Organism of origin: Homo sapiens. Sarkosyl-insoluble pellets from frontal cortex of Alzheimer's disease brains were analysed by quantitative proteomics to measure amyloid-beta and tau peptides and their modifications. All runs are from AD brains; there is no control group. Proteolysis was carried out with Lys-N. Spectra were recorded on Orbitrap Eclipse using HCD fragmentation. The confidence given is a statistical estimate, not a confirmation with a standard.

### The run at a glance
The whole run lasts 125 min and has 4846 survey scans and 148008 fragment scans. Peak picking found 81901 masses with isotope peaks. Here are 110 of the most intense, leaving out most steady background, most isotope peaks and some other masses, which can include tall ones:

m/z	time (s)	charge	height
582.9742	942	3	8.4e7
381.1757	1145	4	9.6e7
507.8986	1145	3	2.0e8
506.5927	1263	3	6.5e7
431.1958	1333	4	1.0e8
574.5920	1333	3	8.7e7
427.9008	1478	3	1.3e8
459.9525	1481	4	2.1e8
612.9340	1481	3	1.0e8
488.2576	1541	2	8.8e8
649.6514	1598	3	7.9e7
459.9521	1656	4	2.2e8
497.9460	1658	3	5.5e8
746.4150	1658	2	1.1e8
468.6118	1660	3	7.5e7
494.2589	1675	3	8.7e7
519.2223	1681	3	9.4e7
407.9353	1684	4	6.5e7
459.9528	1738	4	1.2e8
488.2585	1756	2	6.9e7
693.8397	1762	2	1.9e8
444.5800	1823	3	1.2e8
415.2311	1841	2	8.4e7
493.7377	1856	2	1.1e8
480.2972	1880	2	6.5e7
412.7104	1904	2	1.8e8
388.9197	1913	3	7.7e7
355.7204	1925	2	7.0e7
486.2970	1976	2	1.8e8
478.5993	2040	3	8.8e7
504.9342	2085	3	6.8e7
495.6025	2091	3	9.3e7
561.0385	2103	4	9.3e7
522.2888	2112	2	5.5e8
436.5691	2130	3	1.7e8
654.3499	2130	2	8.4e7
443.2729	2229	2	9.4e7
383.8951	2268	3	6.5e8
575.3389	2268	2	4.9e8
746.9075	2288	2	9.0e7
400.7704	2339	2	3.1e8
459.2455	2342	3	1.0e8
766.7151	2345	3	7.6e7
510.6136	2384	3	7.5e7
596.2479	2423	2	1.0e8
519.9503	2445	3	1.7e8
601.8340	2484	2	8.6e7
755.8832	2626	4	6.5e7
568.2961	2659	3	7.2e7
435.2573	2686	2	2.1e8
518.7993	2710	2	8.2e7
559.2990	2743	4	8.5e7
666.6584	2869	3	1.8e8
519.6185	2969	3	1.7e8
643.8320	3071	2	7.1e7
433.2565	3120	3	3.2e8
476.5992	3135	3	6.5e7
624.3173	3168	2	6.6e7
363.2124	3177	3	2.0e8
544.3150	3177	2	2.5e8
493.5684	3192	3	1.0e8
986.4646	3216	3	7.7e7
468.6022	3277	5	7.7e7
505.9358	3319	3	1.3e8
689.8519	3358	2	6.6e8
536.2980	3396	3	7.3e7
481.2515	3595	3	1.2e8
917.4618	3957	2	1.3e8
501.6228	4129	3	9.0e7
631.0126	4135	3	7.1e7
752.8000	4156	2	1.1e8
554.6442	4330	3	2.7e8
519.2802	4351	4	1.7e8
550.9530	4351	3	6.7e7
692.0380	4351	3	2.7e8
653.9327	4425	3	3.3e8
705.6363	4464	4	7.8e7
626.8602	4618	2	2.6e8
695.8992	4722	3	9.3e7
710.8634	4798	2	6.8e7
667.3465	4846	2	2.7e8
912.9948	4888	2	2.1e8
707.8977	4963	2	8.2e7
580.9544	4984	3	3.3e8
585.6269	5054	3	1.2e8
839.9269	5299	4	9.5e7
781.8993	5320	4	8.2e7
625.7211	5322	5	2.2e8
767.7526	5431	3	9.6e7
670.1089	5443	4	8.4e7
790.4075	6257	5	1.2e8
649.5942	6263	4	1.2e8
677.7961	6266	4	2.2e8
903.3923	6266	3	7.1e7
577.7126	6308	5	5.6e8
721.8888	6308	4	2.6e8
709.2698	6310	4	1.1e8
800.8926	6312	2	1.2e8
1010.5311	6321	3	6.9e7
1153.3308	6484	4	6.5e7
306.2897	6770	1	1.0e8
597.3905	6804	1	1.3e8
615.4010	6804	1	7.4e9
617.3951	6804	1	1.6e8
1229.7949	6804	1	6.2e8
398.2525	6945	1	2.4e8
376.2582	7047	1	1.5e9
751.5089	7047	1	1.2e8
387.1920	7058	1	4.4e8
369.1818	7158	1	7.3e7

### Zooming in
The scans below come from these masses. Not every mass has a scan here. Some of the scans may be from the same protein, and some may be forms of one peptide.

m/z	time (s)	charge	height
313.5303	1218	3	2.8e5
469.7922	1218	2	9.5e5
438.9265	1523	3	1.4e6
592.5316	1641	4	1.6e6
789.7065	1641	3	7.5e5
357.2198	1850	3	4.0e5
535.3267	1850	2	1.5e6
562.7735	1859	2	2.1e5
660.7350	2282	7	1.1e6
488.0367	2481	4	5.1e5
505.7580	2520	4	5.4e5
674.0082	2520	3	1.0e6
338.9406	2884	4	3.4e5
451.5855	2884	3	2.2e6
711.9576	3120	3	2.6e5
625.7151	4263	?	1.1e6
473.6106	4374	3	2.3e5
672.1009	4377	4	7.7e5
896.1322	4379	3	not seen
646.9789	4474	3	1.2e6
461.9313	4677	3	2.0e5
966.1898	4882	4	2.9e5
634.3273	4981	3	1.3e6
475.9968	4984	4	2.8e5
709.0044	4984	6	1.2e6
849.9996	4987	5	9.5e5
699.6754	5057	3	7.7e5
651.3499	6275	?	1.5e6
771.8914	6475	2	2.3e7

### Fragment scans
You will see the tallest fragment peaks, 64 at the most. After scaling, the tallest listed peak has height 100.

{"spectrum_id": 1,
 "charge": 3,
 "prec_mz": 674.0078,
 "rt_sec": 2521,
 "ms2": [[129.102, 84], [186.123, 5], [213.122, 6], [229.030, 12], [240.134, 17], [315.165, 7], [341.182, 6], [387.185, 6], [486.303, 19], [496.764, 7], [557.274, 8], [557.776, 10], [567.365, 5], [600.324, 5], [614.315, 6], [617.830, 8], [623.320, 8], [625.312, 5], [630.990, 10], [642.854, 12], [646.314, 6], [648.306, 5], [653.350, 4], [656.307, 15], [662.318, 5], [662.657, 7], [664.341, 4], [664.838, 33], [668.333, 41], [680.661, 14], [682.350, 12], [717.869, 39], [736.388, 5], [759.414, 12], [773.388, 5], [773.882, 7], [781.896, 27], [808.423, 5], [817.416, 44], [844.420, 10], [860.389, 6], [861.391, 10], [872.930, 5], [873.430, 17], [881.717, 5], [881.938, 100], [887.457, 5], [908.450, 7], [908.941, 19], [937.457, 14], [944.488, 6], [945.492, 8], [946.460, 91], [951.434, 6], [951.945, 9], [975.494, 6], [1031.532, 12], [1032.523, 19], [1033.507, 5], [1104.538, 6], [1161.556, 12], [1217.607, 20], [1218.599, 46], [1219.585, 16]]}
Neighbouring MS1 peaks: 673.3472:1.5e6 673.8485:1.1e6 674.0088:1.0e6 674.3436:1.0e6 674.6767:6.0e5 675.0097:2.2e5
Assigned peaks: 496.764 y7²⁺, 617.830 y9²⁺ +IE, 682.350 y10²⁺ +E, 717.869 y11²⁺ +A, 781.896 y12²⁺ +Q, 817.416 y13²⁺ +A, 881.938 y14²⁺ +E, 946.460 y15²⁺ +E, 387.185 b3 +KEE, 975.494 y7-NH3, 1104.538 y8-NH3, 773.388 y12-NH3²⁺, 872.930 y14-H2O²⁺, 873.430 y14-NH3²⁺, 937.457 y15-H2O²⁺, 240.134 b2-H2O, 668.333 precursor-NH3³⁺
Top hit: KEEAQAEIEQYRLQRE
P(correct): 99%
Not ruled out: none
Source protein: V-type proton ATPase subunit G 1 (ATP6V1G1, O75348)
Further peaks fit a co-eluting peptide: KGESGQSWPRLT, charge 2, m/z 673.35; its peaks: 186.123 b2, 315.165 b3, 486.303 y4, 759.414 y6, 860.389 b8, 944.488 y8

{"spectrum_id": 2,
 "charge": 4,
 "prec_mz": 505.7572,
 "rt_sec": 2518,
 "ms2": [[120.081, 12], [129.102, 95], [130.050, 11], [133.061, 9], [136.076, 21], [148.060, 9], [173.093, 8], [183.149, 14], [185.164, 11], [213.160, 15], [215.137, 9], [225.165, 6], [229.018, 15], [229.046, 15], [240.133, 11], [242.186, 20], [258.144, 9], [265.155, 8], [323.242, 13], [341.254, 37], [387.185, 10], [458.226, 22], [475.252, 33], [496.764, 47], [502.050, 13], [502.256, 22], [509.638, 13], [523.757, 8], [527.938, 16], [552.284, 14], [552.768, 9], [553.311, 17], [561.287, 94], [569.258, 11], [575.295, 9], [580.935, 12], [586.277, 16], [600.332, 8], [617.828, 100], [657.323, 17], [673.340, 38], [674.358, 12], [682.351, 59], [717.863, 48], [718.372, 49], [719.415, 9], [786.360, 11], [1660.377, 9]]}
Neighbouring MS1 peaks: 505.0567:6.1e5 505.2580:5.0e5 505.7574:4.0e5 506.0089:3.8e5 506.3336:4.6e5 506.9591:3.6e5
Same neutral mass as scan 1, at another charge and at about the same time. The peaks in common include that scan's b3, y7²⁺, y9²⁺, y10²⁺ and y11²⁺.
Assigned peaks: 148.060 y1 +E, 496.764 y7²⁺, 561.287 y8²⁺ +E, 617.828 y9²⁺ +I, 682.351 y10²⁺ +E, 717.863 y11²⁺ +A, 258.144 b2 +KE, 387.185 b3 +E, 458.226 b4 +A, 586.277 b5 +Q, 657.323 b6 +A, 786.360 b7 +E, 130.050 y1-H2O, 552.284 y8-H2O²⁺, 552.768 y8-NH3²⁺, 673.340 y10-H2O²⁺, 240.133 b2-H2O, 569.258 b5-NH3, 136.076 immonium Y, 718.372 y11²⁺ iso1
Top hit: KEEAQAEIEQYRLQRE
P(correct): 99%
Not ruled out: none
Source protein: V-type proton ATPase subunit G 1 (ATP6V1G1, O75348)

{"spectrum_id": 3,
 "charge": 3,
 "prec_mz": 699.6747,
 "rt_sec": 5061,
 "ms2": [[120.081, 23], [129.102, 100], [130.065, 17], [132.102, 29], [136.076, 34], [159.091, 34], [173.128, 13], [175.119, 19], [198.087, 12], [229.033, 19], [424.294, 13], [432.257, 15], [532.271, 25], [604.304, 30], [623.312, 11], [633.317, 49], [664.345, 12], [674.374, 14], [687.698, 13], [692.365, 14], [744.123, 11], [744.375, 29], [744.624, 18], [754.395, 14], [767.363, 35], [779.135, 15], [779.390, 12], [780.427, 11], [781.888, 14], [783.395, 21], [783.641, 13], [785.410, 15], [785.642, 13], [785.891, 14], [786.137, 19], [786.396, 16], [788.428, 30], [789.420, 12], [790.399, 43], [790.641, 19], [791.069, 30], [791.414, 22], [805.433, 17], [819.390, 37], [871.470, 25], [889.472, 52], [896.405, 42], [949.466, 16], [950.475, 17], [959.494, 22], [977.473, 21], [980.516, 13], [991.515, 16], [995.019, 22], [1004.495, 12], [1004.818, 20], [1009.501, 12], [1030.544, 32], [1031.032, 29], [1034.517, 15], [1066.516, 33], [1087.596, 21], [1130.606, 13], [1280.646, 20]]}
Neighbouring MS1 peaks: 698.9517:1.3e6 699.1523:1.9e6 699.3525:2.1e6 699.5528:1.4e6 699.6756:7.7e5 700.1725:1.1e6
Assigned peaks: 175.119 y1 +R, 532.271 y4 +LED, 633.317 y5 +T, 819.390 y6 +W, 977.473 y8 +GT, 692.365 b6, 805.433 b7 +I, 991.515 b9 +AD, 788.428 b7-NH3, 120.081 immonium F, 159.091 immonium W
Top hit: KLFDSTIADEGTWTLEDR
P(correct): 90%
Not ruled out: none
Source protein: NudC domain-containing protein 2 (NUDCD2, Q8WVJ2)

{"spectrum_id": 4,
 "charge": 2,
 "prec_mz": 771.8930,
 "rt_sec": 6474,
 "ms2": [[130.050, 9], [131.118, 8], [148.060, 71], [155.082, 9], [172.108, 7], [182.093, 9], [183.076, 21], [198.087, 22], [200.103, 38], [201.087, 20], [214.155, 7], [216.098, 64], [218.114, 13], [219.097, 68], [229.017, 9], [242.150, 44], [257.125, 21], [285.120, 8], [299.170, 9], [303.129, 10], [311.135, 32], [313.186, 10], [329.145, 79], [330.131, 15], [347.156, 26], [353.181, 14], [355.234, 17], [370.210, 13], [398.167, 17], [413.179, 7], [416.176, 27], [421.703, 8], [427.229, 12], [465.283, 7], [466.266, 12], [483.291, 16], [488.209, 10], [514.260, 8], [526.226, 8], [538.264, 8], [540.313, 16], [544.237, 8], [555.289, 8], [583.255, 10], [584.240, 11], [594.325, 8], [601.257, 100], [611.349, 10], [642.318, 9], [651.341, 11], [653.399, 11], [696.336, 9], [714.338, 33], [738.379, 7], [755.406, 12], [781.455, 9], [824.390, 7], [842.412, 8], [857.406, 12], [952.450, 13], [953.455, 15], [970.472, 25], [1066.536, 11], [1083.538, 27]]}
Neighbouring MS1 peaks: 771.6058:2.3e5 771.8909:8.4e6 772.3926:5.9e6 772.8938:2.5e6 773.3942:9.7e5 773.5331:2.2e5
Assigned peaks: 148.060 y1 +E, 219.097 y2 +A, 347.156 y3 +Q, 201.087 b2 +(ac)-AS, 329.145 b3 +Q, 416.176 b4 +S, 544.237 b5 +Q, 601.257 b6 +G, 714.338 b7 +I, 1083.538 b10 +QQL, 130.050 y1-H2O, 330.131 y3-NH3, 183.076 b2-H2O, 311.135 b3-H2O, 398.167 b4-H2O, 526.226 b5-H2O, 696.336 b7-H2O, 824.390 b8-H2O, 952.450 b9-H2O, 172.108 internal QA-CO, 198.087 internal SQ-H2O, 200.103 internal QA, 214.155 internal IQ-CO, 216.098 internal SQ, 242.150 internal IQ, 257.125 internal QQ, 285.120 internal SQS-H2O, 299.170 internal QGI, 303.129 internal SQS, 313.186 internal LQA, 355.234 internal QLL, 370.210 internal IQQ, 427.229 internal QGIQ, 483.291 internal IQQL, 953.455 b9-H2O iso1
Top hit: (ac)-ASQSQGIQQLLQAE
P(correct): 99%
Not ruled out: none
Source protein: V-type proton ATPase subunit G 1 (ATP6V1G1, O75348) (or a close relative)

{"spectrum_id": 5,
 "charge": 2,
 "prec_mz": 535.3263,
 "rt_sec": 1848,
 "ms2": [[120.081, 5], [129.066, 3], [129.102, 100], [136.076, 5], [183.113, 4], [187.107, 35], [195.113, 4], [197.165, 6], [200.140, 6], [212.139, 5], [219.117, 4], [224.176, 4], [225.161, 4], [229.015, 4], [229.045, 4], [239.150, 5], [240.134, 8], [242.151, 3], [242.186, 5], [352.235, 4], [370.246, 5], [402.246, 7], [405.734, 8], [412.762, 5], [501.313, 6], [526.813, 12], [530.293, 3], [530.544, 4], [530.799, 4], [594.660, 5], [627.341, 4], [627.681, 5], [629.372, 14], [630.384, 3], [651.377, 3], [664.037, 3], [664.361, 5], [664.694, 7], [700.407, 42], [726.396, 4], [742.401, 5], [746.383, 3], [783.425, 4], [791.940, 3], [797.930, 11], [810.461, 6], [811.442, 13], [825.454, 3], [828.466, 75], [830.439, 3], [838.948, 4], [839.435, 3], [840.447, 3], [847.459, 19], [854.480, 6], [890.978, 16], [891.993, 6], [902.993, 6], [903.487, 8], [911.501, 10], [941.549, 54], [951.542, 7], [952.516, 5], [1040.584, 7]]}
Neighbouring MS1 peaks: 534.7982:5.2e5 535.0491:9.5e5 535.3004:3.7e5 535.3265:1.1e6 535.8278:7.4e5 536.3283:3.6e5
Assigned peaks: 402.246 y4, 501.313 y5 +V, 629.372 y6 +Q, 700.407 y7 +A, 828.466 y8 +Q, 941.549 y9 +L, 242.186 b2 +KL, 370.246 b3 +Q, 412.762 b7²⁺, 811.442 y8-NH3, 224.176 b2-H2O, 225.161 b2-NH3, 352.235 b3-H2O, 651.377 b6-NH3, 526.813 precursor-NH3²⁺
Top hit: KLQAQVRIGG
P(correct): 99%
Not ruled out: none
Source protein: Transcription factor BTF3 (BTF3, P20290) (or a close relative)

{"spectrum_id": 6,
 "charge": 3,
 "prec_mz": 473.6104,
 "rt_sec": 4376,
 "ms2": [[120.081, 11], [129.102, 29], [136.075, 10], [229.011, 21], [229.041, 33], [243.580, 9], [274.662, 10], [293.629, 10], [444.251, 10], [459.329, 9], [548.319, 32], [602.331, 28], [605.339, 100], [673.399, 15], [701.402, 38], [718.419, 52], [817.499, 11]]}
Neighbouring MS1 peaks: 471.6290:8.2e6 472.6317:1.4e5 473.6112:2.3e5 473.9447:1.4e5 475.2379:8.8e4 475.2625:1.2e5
Assigned peaks: 548.319 y4, 274.662 y4²⁺, 605.339 y5 +G, 718.419 y6 +L, 817.499 y7 +V, 602.331 b5, 701.402 b6 +V, 136.075 immonium Y
Top hit: KLLSC(cam)VLGPRLY
P(correct): 90%
Not ruled out: none
Source protein: Phosphatidylserine lipase ABHD16A (ABHD16A, O95870)

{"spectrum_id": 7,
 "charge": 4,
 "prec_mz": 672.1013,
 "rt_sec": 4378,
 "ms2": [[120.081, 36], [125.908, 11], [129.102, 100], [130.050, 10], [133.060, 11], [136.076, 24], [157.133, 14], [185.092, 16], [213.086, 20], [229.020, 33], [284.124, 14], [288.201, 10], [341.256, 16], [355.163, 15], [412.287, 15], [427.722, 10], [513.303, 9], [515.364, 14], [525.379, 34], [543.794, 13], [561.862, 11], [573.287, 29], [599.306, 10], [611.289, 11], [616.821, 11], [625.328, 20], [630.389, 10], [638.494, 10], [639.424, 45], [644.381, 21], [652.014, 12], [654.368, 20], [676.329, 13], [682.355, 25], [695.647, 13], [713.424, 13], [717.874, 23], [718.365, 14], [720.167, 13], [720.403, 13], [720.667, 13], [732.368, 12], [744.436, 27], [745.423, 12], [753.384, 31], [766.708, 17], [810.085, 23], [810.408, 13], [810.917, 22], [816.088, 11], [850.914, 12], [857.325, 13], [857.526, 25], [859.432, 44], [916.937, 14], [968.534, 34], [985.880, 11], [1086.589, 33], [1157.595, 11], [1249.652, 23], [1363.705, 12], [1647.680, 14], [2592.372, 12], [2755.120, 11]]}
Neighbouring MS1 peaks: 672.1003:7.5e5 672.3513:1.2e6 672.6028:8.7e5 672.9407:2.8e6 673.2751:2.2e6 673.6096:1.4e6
Assigned peaks: 288.201 y2 +RL, 515.364 y4 +VK, 630.389 y5 +D, 744.436 y6 +N, 857.526 y7 +I, 1086.589 y9 +ND, 543.794 y9²⁺, 1249.652 y10 +Y, 625.328 y10²⁺, 1363.705 y11 +N, 682.355 y11²⁺, 717.874 y12²⁺ +A, 753.384 y13²⁺ +A, 810.917 y14²⁺ +D, 859.432 y15²⁺ +P, 573.287 y15³⁺, 916.937 y16²⁺ +D, 341.256 b3 +KVI, 412.287 b4 +A, 525.379 b5 +I, 639.424 b6 +N, 968.534 b9 +VDD, 616.821 y10-NH3²⁺, 850.914 y15-NH3²⁺, 185.092 internal DP-CO, 213.086 internal DP, 284.124 internal PDA, 355.163 internal PDAA, 136.076 immonium Y
Top hit: KVIAINVDDPDAANYNDINDVKRL
P(correct): 99%
Not ruled out: none
Source protein: Inorganic pyrophosphatase (PPA1, Q15181)

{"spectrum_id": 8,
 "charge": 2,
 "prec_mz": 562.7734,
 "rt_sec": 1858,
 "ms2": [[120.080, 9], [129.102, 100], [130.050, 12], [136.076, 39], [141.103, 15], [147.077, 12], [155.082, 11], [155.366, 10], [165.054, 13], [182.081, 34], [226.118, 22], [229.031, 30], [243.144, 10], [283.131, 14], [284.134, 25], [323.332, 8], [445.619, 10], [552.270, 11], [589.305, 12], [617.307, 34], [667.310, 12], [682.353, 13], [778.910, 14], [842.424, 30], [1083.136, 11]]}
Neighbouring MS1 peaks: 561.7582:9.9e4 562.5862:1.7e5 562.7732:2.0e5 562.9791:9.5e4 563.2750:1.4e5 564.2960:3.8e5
Assigned peaks: 182.081 y1 +Y, 283.131 y2 +T, 617.307 b6, 842.424 b8 +PQ, 226.118 internal AGP, 136.076 immonium Y
Top hit: KISC(cam)AGPQTY
P(correct): 90%
Not ruled out: none
Source protein: Zinc finger RNA-binding protein (ZFR, Q96KR1) (or a close relative)

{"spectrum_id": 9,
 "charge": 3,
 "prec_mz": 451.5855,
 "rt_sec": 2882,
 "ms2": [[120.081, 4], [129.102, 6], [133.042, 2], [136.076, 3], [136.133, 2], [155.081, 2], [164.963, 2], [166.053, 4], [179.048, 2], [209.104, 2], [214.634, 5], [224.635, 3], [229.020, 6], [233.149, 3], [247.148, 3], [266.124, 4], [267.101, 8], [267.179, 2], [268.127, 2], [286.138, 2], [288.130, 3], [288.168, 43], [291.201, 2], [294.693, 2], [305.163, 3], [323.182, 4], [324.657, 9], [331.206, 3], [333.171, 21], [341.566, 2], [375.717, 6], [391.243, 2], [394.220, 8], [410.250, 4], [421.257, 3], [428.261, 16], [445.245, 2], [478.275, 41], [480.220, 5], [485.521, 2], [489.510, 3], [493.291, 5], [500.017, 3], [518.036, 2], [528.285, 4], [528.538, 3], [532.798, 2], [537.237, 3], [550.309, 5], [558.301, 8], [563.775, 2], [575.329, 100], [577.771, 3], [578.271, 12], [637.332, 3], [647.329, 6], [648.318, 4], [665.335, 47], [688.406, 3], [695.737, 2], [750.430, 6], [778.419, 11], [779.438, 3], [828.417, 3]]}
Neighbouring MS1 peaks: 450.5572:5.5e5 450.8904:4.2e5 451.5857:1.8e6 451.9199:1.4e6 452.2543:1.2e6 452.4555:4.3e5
Assigned peaks: 421.257 y3 +VRF, 478.275 y4 +G, 575.329 y5 +P, 288.168 y5²⁺, 688.406 y6 +I, 323.182 b3 +KGH, 394.220 b4 +A, 493.291 b5 +V, 247.148 b5²⁺, 550.309 b6 +G, 665.335 b7 +D, 333.171 b7²⁺, 778.419 b8 +I, 305.163 y2-NH3, 558.301 y5-NH3, 647.329 b7-H2O, 324.657 b7-NH3²⁺, 155.081 internal PG, 209.104 internal HA, 266.124 internal GHA, 286.138 internal GDI, 410.250 internal PGVR, 120.081 immonium F
Top hit: KGHAVGDIPGVRF
P(correct): 99%
Not ruled out: none
Source protein: Small ribosomal subunit protein uS12 (RPS23, P62266)

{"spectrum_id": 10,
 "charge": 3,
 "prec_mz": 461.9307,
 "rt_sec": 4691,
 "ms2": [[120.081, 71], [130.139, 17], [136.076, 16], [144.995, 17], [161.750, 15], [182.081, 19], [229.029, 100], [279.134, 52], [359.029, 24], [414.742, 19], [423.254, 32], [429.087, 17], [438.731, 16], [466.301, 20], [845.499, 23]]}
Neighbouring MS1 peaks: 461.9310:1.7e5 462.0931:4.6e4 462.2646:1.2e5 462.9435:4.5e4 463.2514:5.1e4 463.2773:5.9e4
Assigned peaks: 182.081 y1 +Y, 279.134 y2 +P, 845.499 b7, 423.254 b7²⁺, 414.742 b7-NH3²⁺, 120.081 immonium F, 136.076 immonium Y
Top hit: KLRYVANLFPY
P(correct): 75%
Not ruled out: KLRYVANIFPY (prob. 10%)
Source protein: Inorganic pyrophosphatase (PPA1, Q15181) (or a close relative)

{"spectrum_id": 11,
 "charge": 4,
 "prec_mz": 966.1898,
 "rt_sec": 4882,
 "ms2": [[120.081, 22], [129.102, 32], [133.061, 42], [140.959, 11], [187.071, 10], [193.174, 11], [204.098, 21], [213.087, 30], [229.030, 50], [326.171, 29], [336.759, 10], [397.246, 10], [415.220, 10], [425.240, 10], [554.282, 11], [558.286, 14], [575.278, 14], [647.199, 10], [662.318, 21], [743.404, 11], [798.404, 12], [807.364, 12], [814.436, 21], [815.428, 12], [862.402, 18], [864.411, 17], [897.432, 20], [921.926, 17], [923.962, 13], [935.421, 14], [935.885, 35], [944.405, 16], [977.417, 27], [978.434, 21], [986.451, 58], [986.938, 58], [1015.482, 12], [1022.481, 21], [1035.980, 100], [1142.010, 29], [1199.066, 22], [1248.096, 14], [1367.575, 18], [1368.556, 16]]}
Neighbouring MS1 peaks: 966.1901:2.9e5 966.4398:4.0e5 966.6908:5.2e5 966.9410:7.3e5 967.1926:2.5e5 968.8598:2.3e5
Assigned peaks: 133.061 y1 +N, 204.098 y2 +A, 575.278 y5 +KNE, 662.318 y6 +S, 862.402 y8 +EA, 977.417 y9 +D, 1367.575 y12 +ENF, 558.286 b5, 743.404 b7 +GK, 814.436 b8 +A, 864.411 b17²⁺, 921.926 b18²⁺ +D, 986.451 b19²⁺ +E, 1035.980 b20²⁺ +V, 1142.010 b22²⁺ +PD, 1248.096 b24²⁺ +LV, 187.071 y2-NH3, 120.081 b2-H2O²⁺, 213.087 internal PD, 326.171 internal EVP, 425.240 internal VPDL, 554.282 internal PDLVE
Top hit: KQSVDGKAPLATGEDDDDEVPDLVENFDEASKNEAN
P(correct): 90%
Not ruled out: none
Source protein: Transcription factor BTF3 (BTF3, P20290)

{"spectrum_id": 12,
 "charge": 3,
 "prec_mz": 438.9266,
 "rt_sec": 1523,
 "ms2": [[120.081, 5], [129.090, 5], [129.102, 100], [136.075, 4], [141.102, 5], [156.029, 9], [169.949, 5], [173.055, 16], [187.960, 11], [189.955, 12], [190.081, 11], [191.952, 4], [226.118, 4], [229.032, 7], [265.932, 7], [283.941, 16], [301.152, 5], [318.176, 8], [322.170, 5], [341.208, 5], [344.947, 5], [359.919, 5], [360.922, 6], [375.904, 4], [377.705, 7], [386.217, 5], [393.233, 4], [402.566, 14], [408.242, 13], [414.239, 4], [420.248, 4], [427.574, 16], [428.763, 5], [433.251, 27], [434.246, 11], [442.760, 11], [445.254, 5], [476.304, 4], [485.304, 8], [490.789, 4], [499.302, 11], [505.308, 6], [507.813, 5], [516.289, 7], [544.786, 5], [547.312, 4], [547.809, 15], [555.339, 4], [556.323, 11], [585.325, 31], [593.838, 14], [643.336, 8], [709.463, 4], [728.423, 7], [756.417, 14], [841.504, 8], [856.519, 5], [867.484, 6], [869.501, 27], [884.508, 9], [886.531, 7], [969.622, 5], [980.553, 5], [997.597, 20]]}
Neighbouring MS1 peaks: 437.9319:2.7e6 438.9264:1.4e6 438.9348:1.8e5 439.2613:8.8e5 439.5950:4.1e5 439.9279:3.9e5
Assigned peaks: 190.081 y2 +NG, 318.176 y3 +K, 593.838 y10²⁺, 386.217 b6²⁺, 884.508 b7 +L, 442.760 b7²⁺, 997.597 b8 +I, 499.302 b8²⁺, 173.055 y2-NH3, 301.152 y3-NH3, 505.308 y9-NH3²⁺, 585.325 y10-NH3²⁺, 377.705 b6-NH3²⁺, 867.484 b7-NH3, 434.246 b7-NH3²⁺, 490.789 b8-NH3²⁺, 856.519 a7, 433.251 precursor-NH3³⁺
Top hit: KC(cam)VRVQLIKNG
P(correct): 99%
Not ruled out: none
Source protein: Small ribosomal subunit protein uS12 (RPS23, P62266)

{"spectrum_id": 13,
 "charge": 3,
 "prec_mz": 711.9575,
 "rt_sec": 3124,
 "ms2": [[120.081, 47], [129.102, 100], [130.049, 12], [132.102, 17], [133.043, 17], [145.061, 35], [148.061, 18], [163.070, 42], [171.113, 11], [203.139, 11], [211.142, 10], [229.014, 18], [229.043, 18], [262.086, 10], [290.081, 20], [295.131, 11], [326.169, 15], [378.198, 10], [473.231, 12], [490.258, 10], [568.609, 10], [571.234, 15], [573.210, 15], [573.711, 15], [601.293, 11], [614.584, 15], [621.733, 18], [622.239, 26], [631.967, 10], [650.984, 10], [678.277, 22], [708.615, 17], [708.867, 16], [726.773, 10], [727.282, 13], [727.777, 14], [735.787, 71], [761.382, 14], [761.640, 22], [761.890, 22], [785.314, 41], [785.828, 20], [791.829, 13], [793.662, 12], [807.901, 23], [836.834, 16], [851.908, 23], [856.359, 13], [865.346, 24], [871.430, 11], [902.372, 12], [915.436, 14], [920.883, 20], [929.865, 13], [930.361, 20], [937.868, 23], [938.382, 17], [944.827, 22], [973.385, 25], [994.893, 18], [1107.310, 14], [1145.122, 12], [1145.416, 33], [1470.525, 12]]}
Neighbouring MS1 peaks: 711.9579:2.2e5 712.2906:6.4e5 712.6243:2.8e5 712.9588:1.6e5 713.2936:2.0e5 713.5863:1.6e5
Assigned peaks: 163.070 y2 +GS, 1145.416 b10, 573.210 b10²⁺, 621.733 b11²⁺ +P, 678.277 b12²⁺ +I, 735.787 b13²⁺ +D, 785.314 b14²⁺ +V, 865.346 b15²⁺ +C(cam), 929.865 b16²⁺ +E, 145.061 y2-H2O, 994.893 y18-NH3²⁺, 726.773 b13-H2O²⁺, 727.282 b13-NH3²⁺, 326.169 internal DPI, 133.043 immonium C(cam), 573.711 b10²⁺ iso1, 622.239 b11²⁺ iso1, 727.777 b13-NH3²⁺ iso1, 930.361 b16²⁺ iso1
Top hit: KHTGC(cam)C(cam)GDNDPIDVC(cam)EIGS
P(correct): 90%
Not ruled out: none
Source protein: Inorganic pyrophosphatase (PPA1, Q15181)

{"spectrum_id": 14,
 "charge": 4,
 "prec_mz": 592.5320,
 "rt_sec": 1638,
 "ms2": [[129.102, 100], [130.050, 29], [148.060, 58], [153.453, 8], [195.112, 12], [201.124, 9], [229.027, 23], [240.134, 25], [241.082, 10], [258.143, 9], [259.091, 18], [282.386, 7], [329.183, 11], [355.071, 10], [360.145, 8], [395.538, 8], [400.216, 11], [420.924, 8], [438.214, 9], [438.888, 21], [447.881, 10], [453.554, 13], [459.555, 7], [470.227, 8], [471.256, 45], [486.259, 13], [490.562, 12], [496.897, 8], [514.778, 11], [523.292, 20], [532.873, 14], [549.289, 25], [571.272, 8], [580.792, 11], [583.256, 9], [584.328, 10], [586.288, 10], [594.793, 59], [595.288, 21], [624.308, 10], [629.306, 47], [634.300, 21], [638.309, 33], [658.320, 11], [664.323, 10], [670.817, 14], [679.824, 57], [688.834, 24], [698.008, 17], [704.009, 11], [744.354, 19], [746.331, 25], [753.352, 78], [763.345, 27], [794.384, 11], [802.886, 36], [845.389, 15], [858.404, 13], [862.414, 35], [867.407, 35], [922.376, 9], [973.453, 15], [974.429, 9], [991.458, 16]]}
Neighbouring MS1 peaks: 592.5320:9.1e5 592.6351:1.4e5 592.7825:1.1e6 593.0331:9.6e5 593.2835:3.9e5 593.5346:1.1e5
Assigned peaks: 148.060 y1 +E, 634.300 y5, 763.345 y6 +E, 862.414 y7 +V, 991.458 y8 +E, 258.143 b2 +KE, 329.183 b3 +A, 400.216 b4 +A, 471.256 b5 +A, 514.778 b11²⁺, 594.793 b12²⁺ +C(cam), 638.309 b13²⁺ +S, 688.834 b14²⁺ +T, 459.555 b14³⁺, 753.352 b15²⁺ +E, 802.886 b16²⁺ +V, 867.407 b17²⁺ +E, 664.323 b19³⁺ +KE, 698.008 b20³⁺ +T, 130.050 y1-H2O, 259.091 y2-NH3, 360.145 y3-NH3, 746.331 y6-NH3, 845.389 y7-NH3, 973.453 y8-H2O, 974.429 y8-NH3, 240.134 b2-H2O, 586.288 b12-NH3²⁺, 629.306 b13-H2O²⁺, 679.824 b14-H2O²⁺, 744.354 b15-H2O²⁺, 794.384 b16-NH3²⁺, 858.404 b17-H2O²⁺, 486.259 internal EVEK
Top hit: KEAAALGSRGSC(cam)STEVEKETQE
P(correct): 99%
Not ruled out: none
Source protein: V-type proton ATPase subunit G 1 (ATP6V1G1, O75348)

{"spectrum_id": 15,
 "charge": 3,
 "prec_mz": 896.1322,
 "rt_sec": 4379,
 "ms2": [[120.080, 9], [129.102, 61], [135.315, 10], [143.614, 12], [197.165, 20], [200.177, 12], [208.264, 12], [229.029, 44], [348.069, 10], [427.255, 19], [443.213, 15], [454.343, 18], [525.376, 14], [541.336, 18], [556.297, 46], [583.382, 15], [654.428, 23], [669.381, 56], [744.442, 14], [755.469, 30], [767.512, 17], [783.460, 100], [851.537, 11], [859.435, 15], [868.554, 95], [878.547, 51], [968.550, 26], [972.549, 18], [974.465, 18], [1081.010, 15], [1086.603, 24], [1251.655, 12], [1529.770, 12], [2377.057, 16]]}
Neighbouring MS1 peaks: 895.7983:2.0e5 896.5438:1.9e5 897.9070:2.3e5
Assigned peaks: 744.442 y6, 972.549 y8 +DI, 1086.603 y9 +N, 859.435 y15²⁺, 974.465 y17²⁺ +DD, 1081.010 y19²⁺ +NV, 525.376 b5, 427.255 b8²⁺ +NVD, 968.550 b9 +D, 1251.655 b12 +PDA, 200.177 a2
Top hit: KVIAINVDDPDAANYNDINDVKRL with an M+1 precursor
P(correct): 90%
Not ruled out: none
Source protein: Inorganic pyrophosphatase (PPA1, Q15181)

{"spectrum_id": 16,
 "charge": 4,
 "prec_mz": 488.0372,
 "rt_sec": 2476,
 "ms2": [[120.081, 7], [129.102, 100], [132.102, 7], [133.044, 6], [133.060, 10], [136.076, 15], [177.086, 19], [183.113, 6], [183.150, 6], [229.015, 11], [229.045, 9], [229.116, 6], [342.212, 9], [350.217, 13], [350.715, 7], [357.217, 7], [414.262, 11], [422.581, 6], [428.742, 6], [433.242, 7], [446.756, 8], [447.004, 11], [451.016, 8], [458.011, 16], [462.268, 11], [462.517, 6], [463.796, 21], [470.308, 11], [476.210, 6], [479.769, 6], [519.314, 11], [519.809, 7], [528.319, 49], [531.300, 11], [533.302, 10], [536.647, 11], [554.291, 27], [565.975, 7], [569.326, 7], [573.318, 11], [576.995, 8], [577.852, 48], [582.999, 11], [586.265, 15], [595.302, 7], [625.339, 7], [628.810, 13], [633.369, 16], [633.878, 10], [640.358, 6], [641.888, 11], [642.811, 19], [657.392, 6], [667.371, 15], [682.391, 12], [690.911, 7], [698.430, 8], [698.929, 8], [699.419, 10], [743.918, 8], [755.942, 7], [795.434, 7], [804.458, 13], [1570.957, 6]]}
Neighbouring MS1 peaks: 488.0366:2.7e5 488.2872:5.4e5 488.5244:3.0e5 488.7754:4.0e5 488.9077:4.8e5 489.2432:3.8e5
Assigned peaks: 699.419 y6, 350.217 y6²⁺, 414.262 y7²⁺ +K, 463.796 y8²⁺ +V, 528.319 y9²⁺ +E, 577.852 y10²⁺ +V, 641.888 y11²⁺ +Q, 698.430 y12²⁺ +L, 755.942 y13²⁺ +D, 804.458 y14²⁺ +P, 536.647 y14³⁺, 342.212 b3 +KVN, 554.291 b5 +PD, 667.371 b6 +L, 795.434 b7 +Q, 682.391 y6-NH3, 519.314 y9-H2O²⁺, 519.809 y9-NH3²⁺, 633.369 y11-NH3²⁺, 698.929 y12²⁺ iso1
Top hit: KVNPDLQVEVKPSIRAR
P(correct): 99%
Not ruled out: none
Source protein: Zinc finger RNA-binding protein (ZFR, Q96KR1)

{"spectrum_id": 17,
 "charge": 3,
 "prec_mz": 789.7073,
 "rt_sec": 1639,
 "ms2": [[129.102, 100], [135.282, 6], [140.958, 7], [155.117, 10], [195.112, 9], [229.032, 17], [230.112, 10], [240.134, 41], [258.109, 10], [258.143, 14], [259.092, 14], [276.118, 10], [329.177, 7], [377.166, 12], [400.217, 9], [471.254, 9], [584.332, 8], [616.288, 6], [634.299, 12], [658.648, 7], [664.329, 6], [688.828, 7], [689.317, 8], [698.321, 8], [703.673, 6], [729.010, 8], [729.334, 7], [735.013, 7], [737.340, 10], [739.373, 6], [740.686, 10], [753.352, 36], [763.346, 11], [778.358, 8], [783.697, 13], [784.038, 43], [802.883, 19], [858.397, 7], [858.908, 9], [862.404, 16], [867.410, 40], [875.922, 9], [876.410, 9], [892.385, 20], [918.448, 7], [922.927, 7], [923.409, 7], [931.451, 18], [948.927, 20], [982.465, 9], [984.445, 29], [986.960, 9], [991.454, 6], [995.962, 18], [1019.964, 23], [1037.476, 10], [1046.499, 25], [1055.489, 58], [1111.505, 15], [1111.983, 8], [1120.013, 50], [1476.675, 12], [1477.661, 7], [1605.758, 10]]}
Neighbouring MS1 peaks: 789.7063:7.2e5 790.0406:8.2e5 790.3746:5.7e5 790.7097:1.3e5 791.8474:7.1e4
The same neutral mass as scan 14, in a different charge state and at about the same time. Shared peaks include scan 14's b14²⁺, b15²⁺, b16²⁺, b17²⁺, y5, y6, y7 and y8.
Assigned peaks: 276.118 y2 +QE, 377.166 y3 +T, 634.299 y5 +KE, 763.346 y6 +E, 862.404 y7 +V, 991.454 y8 +E, 892.385 y16²⁺, 948.927 y17²⁺ +L, 984.445 y18²⁺ +A, 1019.964 y19²⁺ +A, 1055.489 y20²⁺ +A, 1120.013 y21²⁺ +E, 258.143 b2 +KE, 329.177 b3 +A, 400.217 b4 +A, 471.254 b5 +A, 584.332 b6 +L, 688.828 b14²⁺, 753.352 b15²⁺ +E, 802.883 b16²⁺ +V, 867.410 b17²⁺ +E, 931.451 b18²⁺ +K, 995.962 b19²⁺ +E, 1046.499 b20²⁺ +T, 258.109 y2-H2O, 259.092 y2-NH3, 616.288 y5-H2O, 1111.505 y21-NH3²⁺, 240.134 b2-H2O, 858.397 b17-H2O²⁺, 922.927 b18-NH3²⁺, 986.960 b19-H2O²⁺, 1037.476 b20-H2O²⁺, 783.697 precursor-H2O³⁺, 784.038 precursor-NH3³⁺, 230.112 internal TQ
Top hit: KEAAALGSRGSC(cam)STEVEKETQE
P(correct): 99%
Not ruled out: none
Source protein: V-type proton ATPase subunit G 1 (ATP6V1G1, O75348)

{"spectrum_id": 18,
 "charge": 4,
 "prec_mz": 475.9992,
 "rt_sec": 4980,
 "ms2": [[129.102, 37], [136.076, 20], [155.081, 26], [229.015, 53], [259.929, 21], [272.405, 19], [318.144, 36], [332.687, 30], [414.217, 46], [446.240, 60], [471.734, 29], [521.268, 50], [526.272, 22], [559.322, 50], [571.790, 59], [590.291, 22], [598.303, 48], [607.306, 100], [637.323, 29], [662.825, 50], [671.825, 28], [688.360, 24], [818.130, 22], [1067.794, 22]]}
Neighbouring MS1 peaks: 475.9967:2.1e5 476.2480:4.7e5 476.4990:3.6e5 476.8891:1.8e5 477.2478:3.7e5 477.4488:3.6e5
Assigned peaks: 414.217 y5²⁺, 471.734 y6²⁺ +D, 521.268 y7²⁺ +V, 571.790 y8²⁺ +T, 607.306 y9²⁺ +A, 671.825 y10²⁺ +E, 446.240 b4, 559.322 b5 +L, 688.360 b6 +E, 598.303 y9-H2O²⁺, 662.825 y10-H2O²⁺, 155.081 internal PG, 318.144 internal PGY, 136.076 immonium Y
Top hit: KPGYLEATVDWFRRY
P(correct): 99%
Not ruled out: none
Source protein: Inorganic pyrophosphatase (PPA1, Q15181)

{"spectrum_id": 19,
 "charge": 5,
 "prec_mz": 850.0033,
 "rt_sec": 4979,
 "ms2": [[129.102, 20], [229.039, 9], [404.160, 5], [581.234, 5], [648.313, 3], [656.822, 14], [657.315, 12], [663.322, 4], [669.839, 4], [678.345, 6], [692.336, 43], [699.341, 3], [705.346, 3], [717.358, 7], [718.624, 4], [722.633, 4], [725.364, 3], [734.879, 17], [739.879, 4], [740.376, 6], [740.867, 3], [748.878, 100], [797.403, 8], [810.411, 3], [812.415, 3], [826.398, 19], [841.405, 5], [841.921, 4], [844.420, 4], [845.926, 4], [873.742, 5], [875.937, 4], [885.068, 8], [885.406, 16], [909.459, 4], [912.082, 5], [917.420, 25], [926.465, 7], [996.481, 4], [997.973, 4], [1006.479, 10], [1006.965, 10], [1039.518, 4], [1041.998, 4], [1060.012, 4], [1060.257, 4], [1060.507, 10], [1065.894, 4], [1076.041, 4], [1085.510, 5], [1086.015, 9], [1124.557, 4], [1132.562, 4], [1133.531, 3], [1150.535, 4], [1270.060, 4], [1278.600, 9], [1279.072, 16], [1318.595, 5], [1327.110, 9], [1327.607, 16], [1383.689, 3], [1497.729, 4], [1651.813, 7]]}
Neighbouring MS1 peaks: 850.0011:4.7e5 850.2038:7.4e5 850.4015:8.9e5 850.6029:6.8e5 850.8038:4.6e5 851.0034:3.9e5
Assigned peaks: 663.322 y5, 810.411 y6 +F, 996.481 y7 +W, 1124.557 y8 +K, 669.839 y10²⁺ +VD, 1651.813 y13 +PTD, 826.398 y13²⁺, 875.937 y14²⁺ +V, 926.465 y15²⁺ +T, 1006.479 y16²⁺ +C(cam), 1041.998 y17²⁺ +A, 1085.510 y18²⁺ +S, 1327.110 y22²⁺, 885.068 y22³⁺, 917.420 y23³⁺ +P, 404.160 b3 +KC(cam)D, 656.822 b12²⁺, 1383.689 b13 +A, 692.336 b13²⁺, 748.878 b14²⁺ +L, 797.403 b15²⁺ +P, 845.926 b16²⁺ +P, 997.973 y16-NH3²⁺, 1270.060 y21-NH3²⁺, 1318.595 y22-NH3²⁺, 648.313 b12-NH3²⁺, 739.879 b14-H2O²⁺, 740.376 b14-NH3²⁺, 885.406 y22³⁺ iso1, 1086.015 y18²⁺ iso1, 1327.607 y22²⁺ iso1
Top hit: KC(cam)DPDAARAIVDALPPPC(cam)ESAC(cam)TVPTDVDKWFHHQKN
P(correct): 90%
Not ruled out: none
Source protein: Inorganic pyrophosphatase (PPA1, Q15181)

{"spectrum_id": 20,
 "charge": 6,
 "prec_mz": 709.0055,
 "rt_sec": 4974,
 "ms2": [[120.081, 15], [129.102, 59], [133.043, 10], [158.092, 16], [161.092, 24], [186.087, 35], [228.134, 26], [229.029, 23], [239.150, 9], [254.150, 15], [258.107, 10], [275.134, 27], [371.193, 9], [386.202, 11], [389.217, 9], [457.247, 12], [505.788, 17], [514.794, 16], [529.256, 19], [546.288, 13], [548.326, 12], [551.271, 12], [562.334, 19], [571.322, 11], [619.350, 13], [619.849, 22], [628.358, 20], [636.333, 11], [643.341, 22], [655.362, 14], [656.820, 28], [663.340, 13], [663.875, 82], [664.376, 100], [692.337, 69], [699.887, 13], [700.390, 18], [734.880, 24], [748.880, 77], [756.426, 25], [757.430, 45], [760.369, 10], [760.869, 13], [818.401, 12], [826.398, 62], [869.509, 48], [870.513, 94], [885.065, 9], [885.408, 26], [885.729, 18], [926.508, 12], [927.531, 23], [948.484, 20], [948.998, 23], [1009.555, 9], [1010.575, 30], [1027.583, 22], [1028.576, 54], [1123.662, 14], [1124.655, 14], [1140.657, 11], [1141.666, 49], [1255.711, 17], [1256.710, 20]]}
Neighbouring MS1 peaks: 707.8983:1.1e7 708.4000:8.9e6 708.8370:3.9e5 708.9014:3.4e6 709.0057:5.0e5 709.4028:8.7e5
Assigned peaks: 389.217 y3 +QKN, 663.340 y5 +HH, 826.398 y13²⁺, 551.271 y13³⁺, 885.065 y22³⁺, 656.820 b12²⁺, 692.337 b13²⁺ +A, 748.880 b14²⁺ +L, 120.081 immonium F, 133.043 immonium C(cam)
Top hit: KC(cam)DPDAARAIVDALPPPC(cam)ESAC(cam)TVPTDVDKWFHHQKN with an M+3 precursor
P(correct): 60%
Not ruled out: another sequence or form (prob. 40%)
Source protein: Inorganic pyrophosphatase (PPA1, Q15181), if the peptide is right

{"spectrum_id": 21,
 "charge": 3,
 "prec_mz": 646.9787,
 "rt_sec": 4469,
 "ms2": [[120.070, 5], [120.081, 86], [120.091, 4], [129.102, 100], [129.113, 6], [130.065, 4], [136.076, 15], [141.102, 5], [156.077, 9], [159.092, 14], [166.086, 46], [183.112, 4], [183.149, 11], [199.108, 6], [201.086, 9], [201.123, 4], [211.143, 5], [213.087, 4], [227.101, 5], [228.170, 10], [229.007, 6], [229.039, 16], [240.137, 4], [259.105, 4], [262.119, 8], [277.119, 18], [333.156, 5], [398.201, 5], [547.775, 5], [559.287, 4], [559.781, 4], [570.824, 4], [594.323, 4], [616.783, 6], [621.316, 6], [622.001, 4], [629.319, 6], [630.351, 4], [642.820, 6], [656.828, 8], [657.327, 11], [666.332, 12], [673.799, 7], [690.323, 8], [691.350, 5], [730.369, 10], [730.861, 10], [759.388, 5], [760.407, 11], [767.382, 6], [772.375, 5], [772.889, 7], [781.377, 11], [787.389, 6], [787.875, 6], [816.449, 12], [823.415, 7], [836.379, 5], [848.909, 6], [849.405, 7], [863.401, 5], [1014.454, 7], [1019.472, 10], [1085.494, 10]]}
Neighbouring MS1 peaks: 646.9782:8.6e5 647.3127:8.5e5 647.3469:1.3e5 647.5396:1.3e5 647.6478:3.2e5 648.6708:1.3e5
Assigned peaks: 166.086 y1 +F, 228.170 b2 +KV, 547.775 b10²⁺, 621.316 b11²⁺ +F, 656.828 b12²⁺ +A, 730.369 b13²⁺ +F, 787.389 b14²⁺ +N, 277.119 y2-H2O, 211.143 b2-NH3, 240.137 b5-H2O²⁺, 333.156 internal AFN, 398.201 internal PDGK, 120.081 immonium F, 657.327 b12²⁺ iso1
Top hit: KVPDGKPENEFAFNAEF
P(correct): 90%
Not ruled out: none
Source protein: Inorganic pyrophosphatase (PPA1, Q15181)

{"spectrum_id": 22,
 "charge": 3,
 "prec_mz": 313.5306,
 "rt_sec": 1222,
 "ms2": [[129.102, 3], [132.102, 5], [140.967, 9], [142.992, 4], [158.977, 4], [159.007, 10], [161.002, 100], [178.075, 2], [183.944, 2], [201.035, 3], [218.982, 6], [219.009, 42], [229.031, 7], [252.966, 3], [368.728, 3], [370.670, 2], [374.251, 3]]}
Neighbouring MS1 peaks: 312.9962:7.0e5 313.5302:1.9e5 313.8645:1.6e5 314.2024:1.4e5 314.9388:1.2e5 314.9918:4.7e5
Assigned peaks: 132.102 y1 +L, 129.102 b2²⁺ +KK, 368.728 b7²⁺
Top hit: KKAHLGTAL
P(correct): 90%
Not ruled out: none
Source protein: Small ribosomal subunit protein uS12 (RPS23, P62266)

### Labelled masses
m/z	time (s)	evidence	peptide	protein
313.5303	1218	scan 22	KKAHLGTAL	RPS23
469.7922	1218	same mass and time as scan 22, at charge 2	KKAHLGTAL	RPS23
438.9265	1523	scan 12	KC(cam)VRVQLIKNG	RPS23
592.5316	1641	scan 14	KEAAALGSRGSC(cam)STEVEKETQE	ATP6V1G1
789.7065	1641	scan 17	KEAAALGSRGSC(cam)STEVEKETQE	ATP6V1G1
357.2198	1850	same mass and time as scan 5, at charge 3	KLQAQVRIGG	BTF3 (or a close relative)
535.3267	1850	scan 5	KLQAQVRIGG	BTF3 (or a close relative)
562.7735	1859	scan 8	KISC(cam)AGPQTY	ZFR (or a close relative)
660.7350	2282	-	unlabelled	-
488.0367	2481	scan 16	KVNPDLQVEVKPSIRAR	ZFR
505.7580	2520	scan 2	KEEAQAEIEQYRLQRE	ATP6V1G1
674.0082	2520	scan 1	KEEAQAEIEQYRLQRE	ATP6V1G1
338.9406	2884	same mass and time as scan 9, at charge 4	KGHAVGDIPGVRF	RPS23
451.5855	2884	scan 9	KGHAVGDIPGVRF	RPS23
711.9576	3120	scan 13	KHTGC(cam)C(cam)GDNDPIDVC(cam)EIGS	PPA1
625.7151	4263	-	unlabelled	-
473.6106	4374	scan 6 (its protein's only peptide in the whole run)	KLLSC(cam)VLGPRLY	ABHD16A (rests on one peptide)
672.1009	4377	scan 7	KVIAINVDDPDAANYNDINDVKRL	PPA1
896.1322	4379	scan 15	KVIAINVDDPDAANYNDINDVKRL with an M+1 precursor	PPA1
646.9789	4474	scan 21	KVPDGKPENEFAFNAEF	PPA1
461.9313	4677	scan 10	KLRYVANLFPY (I or L uncertain)	PPA1 (or a close relative)
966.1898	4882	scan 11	KQSVDGKAPLATGEDDDDEVPDLVENFDEASKNEAN	BTF3
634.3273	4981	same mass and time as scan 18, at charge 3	KPGYLEATVDWFRRY	PPA1
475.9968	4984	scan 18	KPGYLEATVDWFRRY	PPA1
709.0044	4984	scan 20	KC(cam)DPDAARAIVDALPPPC(cam)ESAC(cam)TVPTDVDKWFHHQKN with an M+3 precursor (uncertain)	PPA1, if the peptide is right
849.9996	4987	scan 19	KC(cam)DPDAARAIVDALPPPC(cam)ESAC(cam)TVPTDVDKWFHHQKN	PPA1
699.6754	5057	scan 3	KLFDSTIADEGTWTLEDR	NUDCD2
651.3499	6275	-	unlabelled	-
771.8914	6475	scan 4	(ac)-ASQSQGIQQLLQAE	ATP6V1G1 (or a close relative)

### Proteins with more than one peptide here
- Scans 1, 2, 4, 14 and 17: 3 peptides of V-type proton ATPase subunit G 1 (ATP6V1G1, O75348). These scans cover residues 2-15, 37-52 and 58-79 of its 118 residues. 1 of the peptides could also come from a close relative.
- Scans 5 and 11: 2 peptides of Transcription factor BTF3 (BTF3, P20290). These scans cover residues 57-66 and 171-206 of its 206 residues. 1 of the peptides could also come from a close relative.
- Scans 7, 10, 13, 15, 18, 19 and 21: 6 peptides of Inorganic pyrophosphatase (PPA1, Q15181). These scans cover residues 77-87, 109-127, 155-210 and 253-289 of its 289 residues. 1 of the peptides could also come from a close relative. Scan 20 may belong here too.
- Scans 8 and 16: 2 peptides of Zinc finger RNA-binding protein (ZFR, Q96KR1). These scans cover residues 337-346 and 613-629 of its 1074 residues. 1 of the peptides could also come from a close relative.
- Scans 9, 12 and 22: 3 peptides of Small ribosomal subunit protein uS12 (RPS23, P62266). These scans cover residues 28-36, 68-78 and 108-120 of its 143 residues.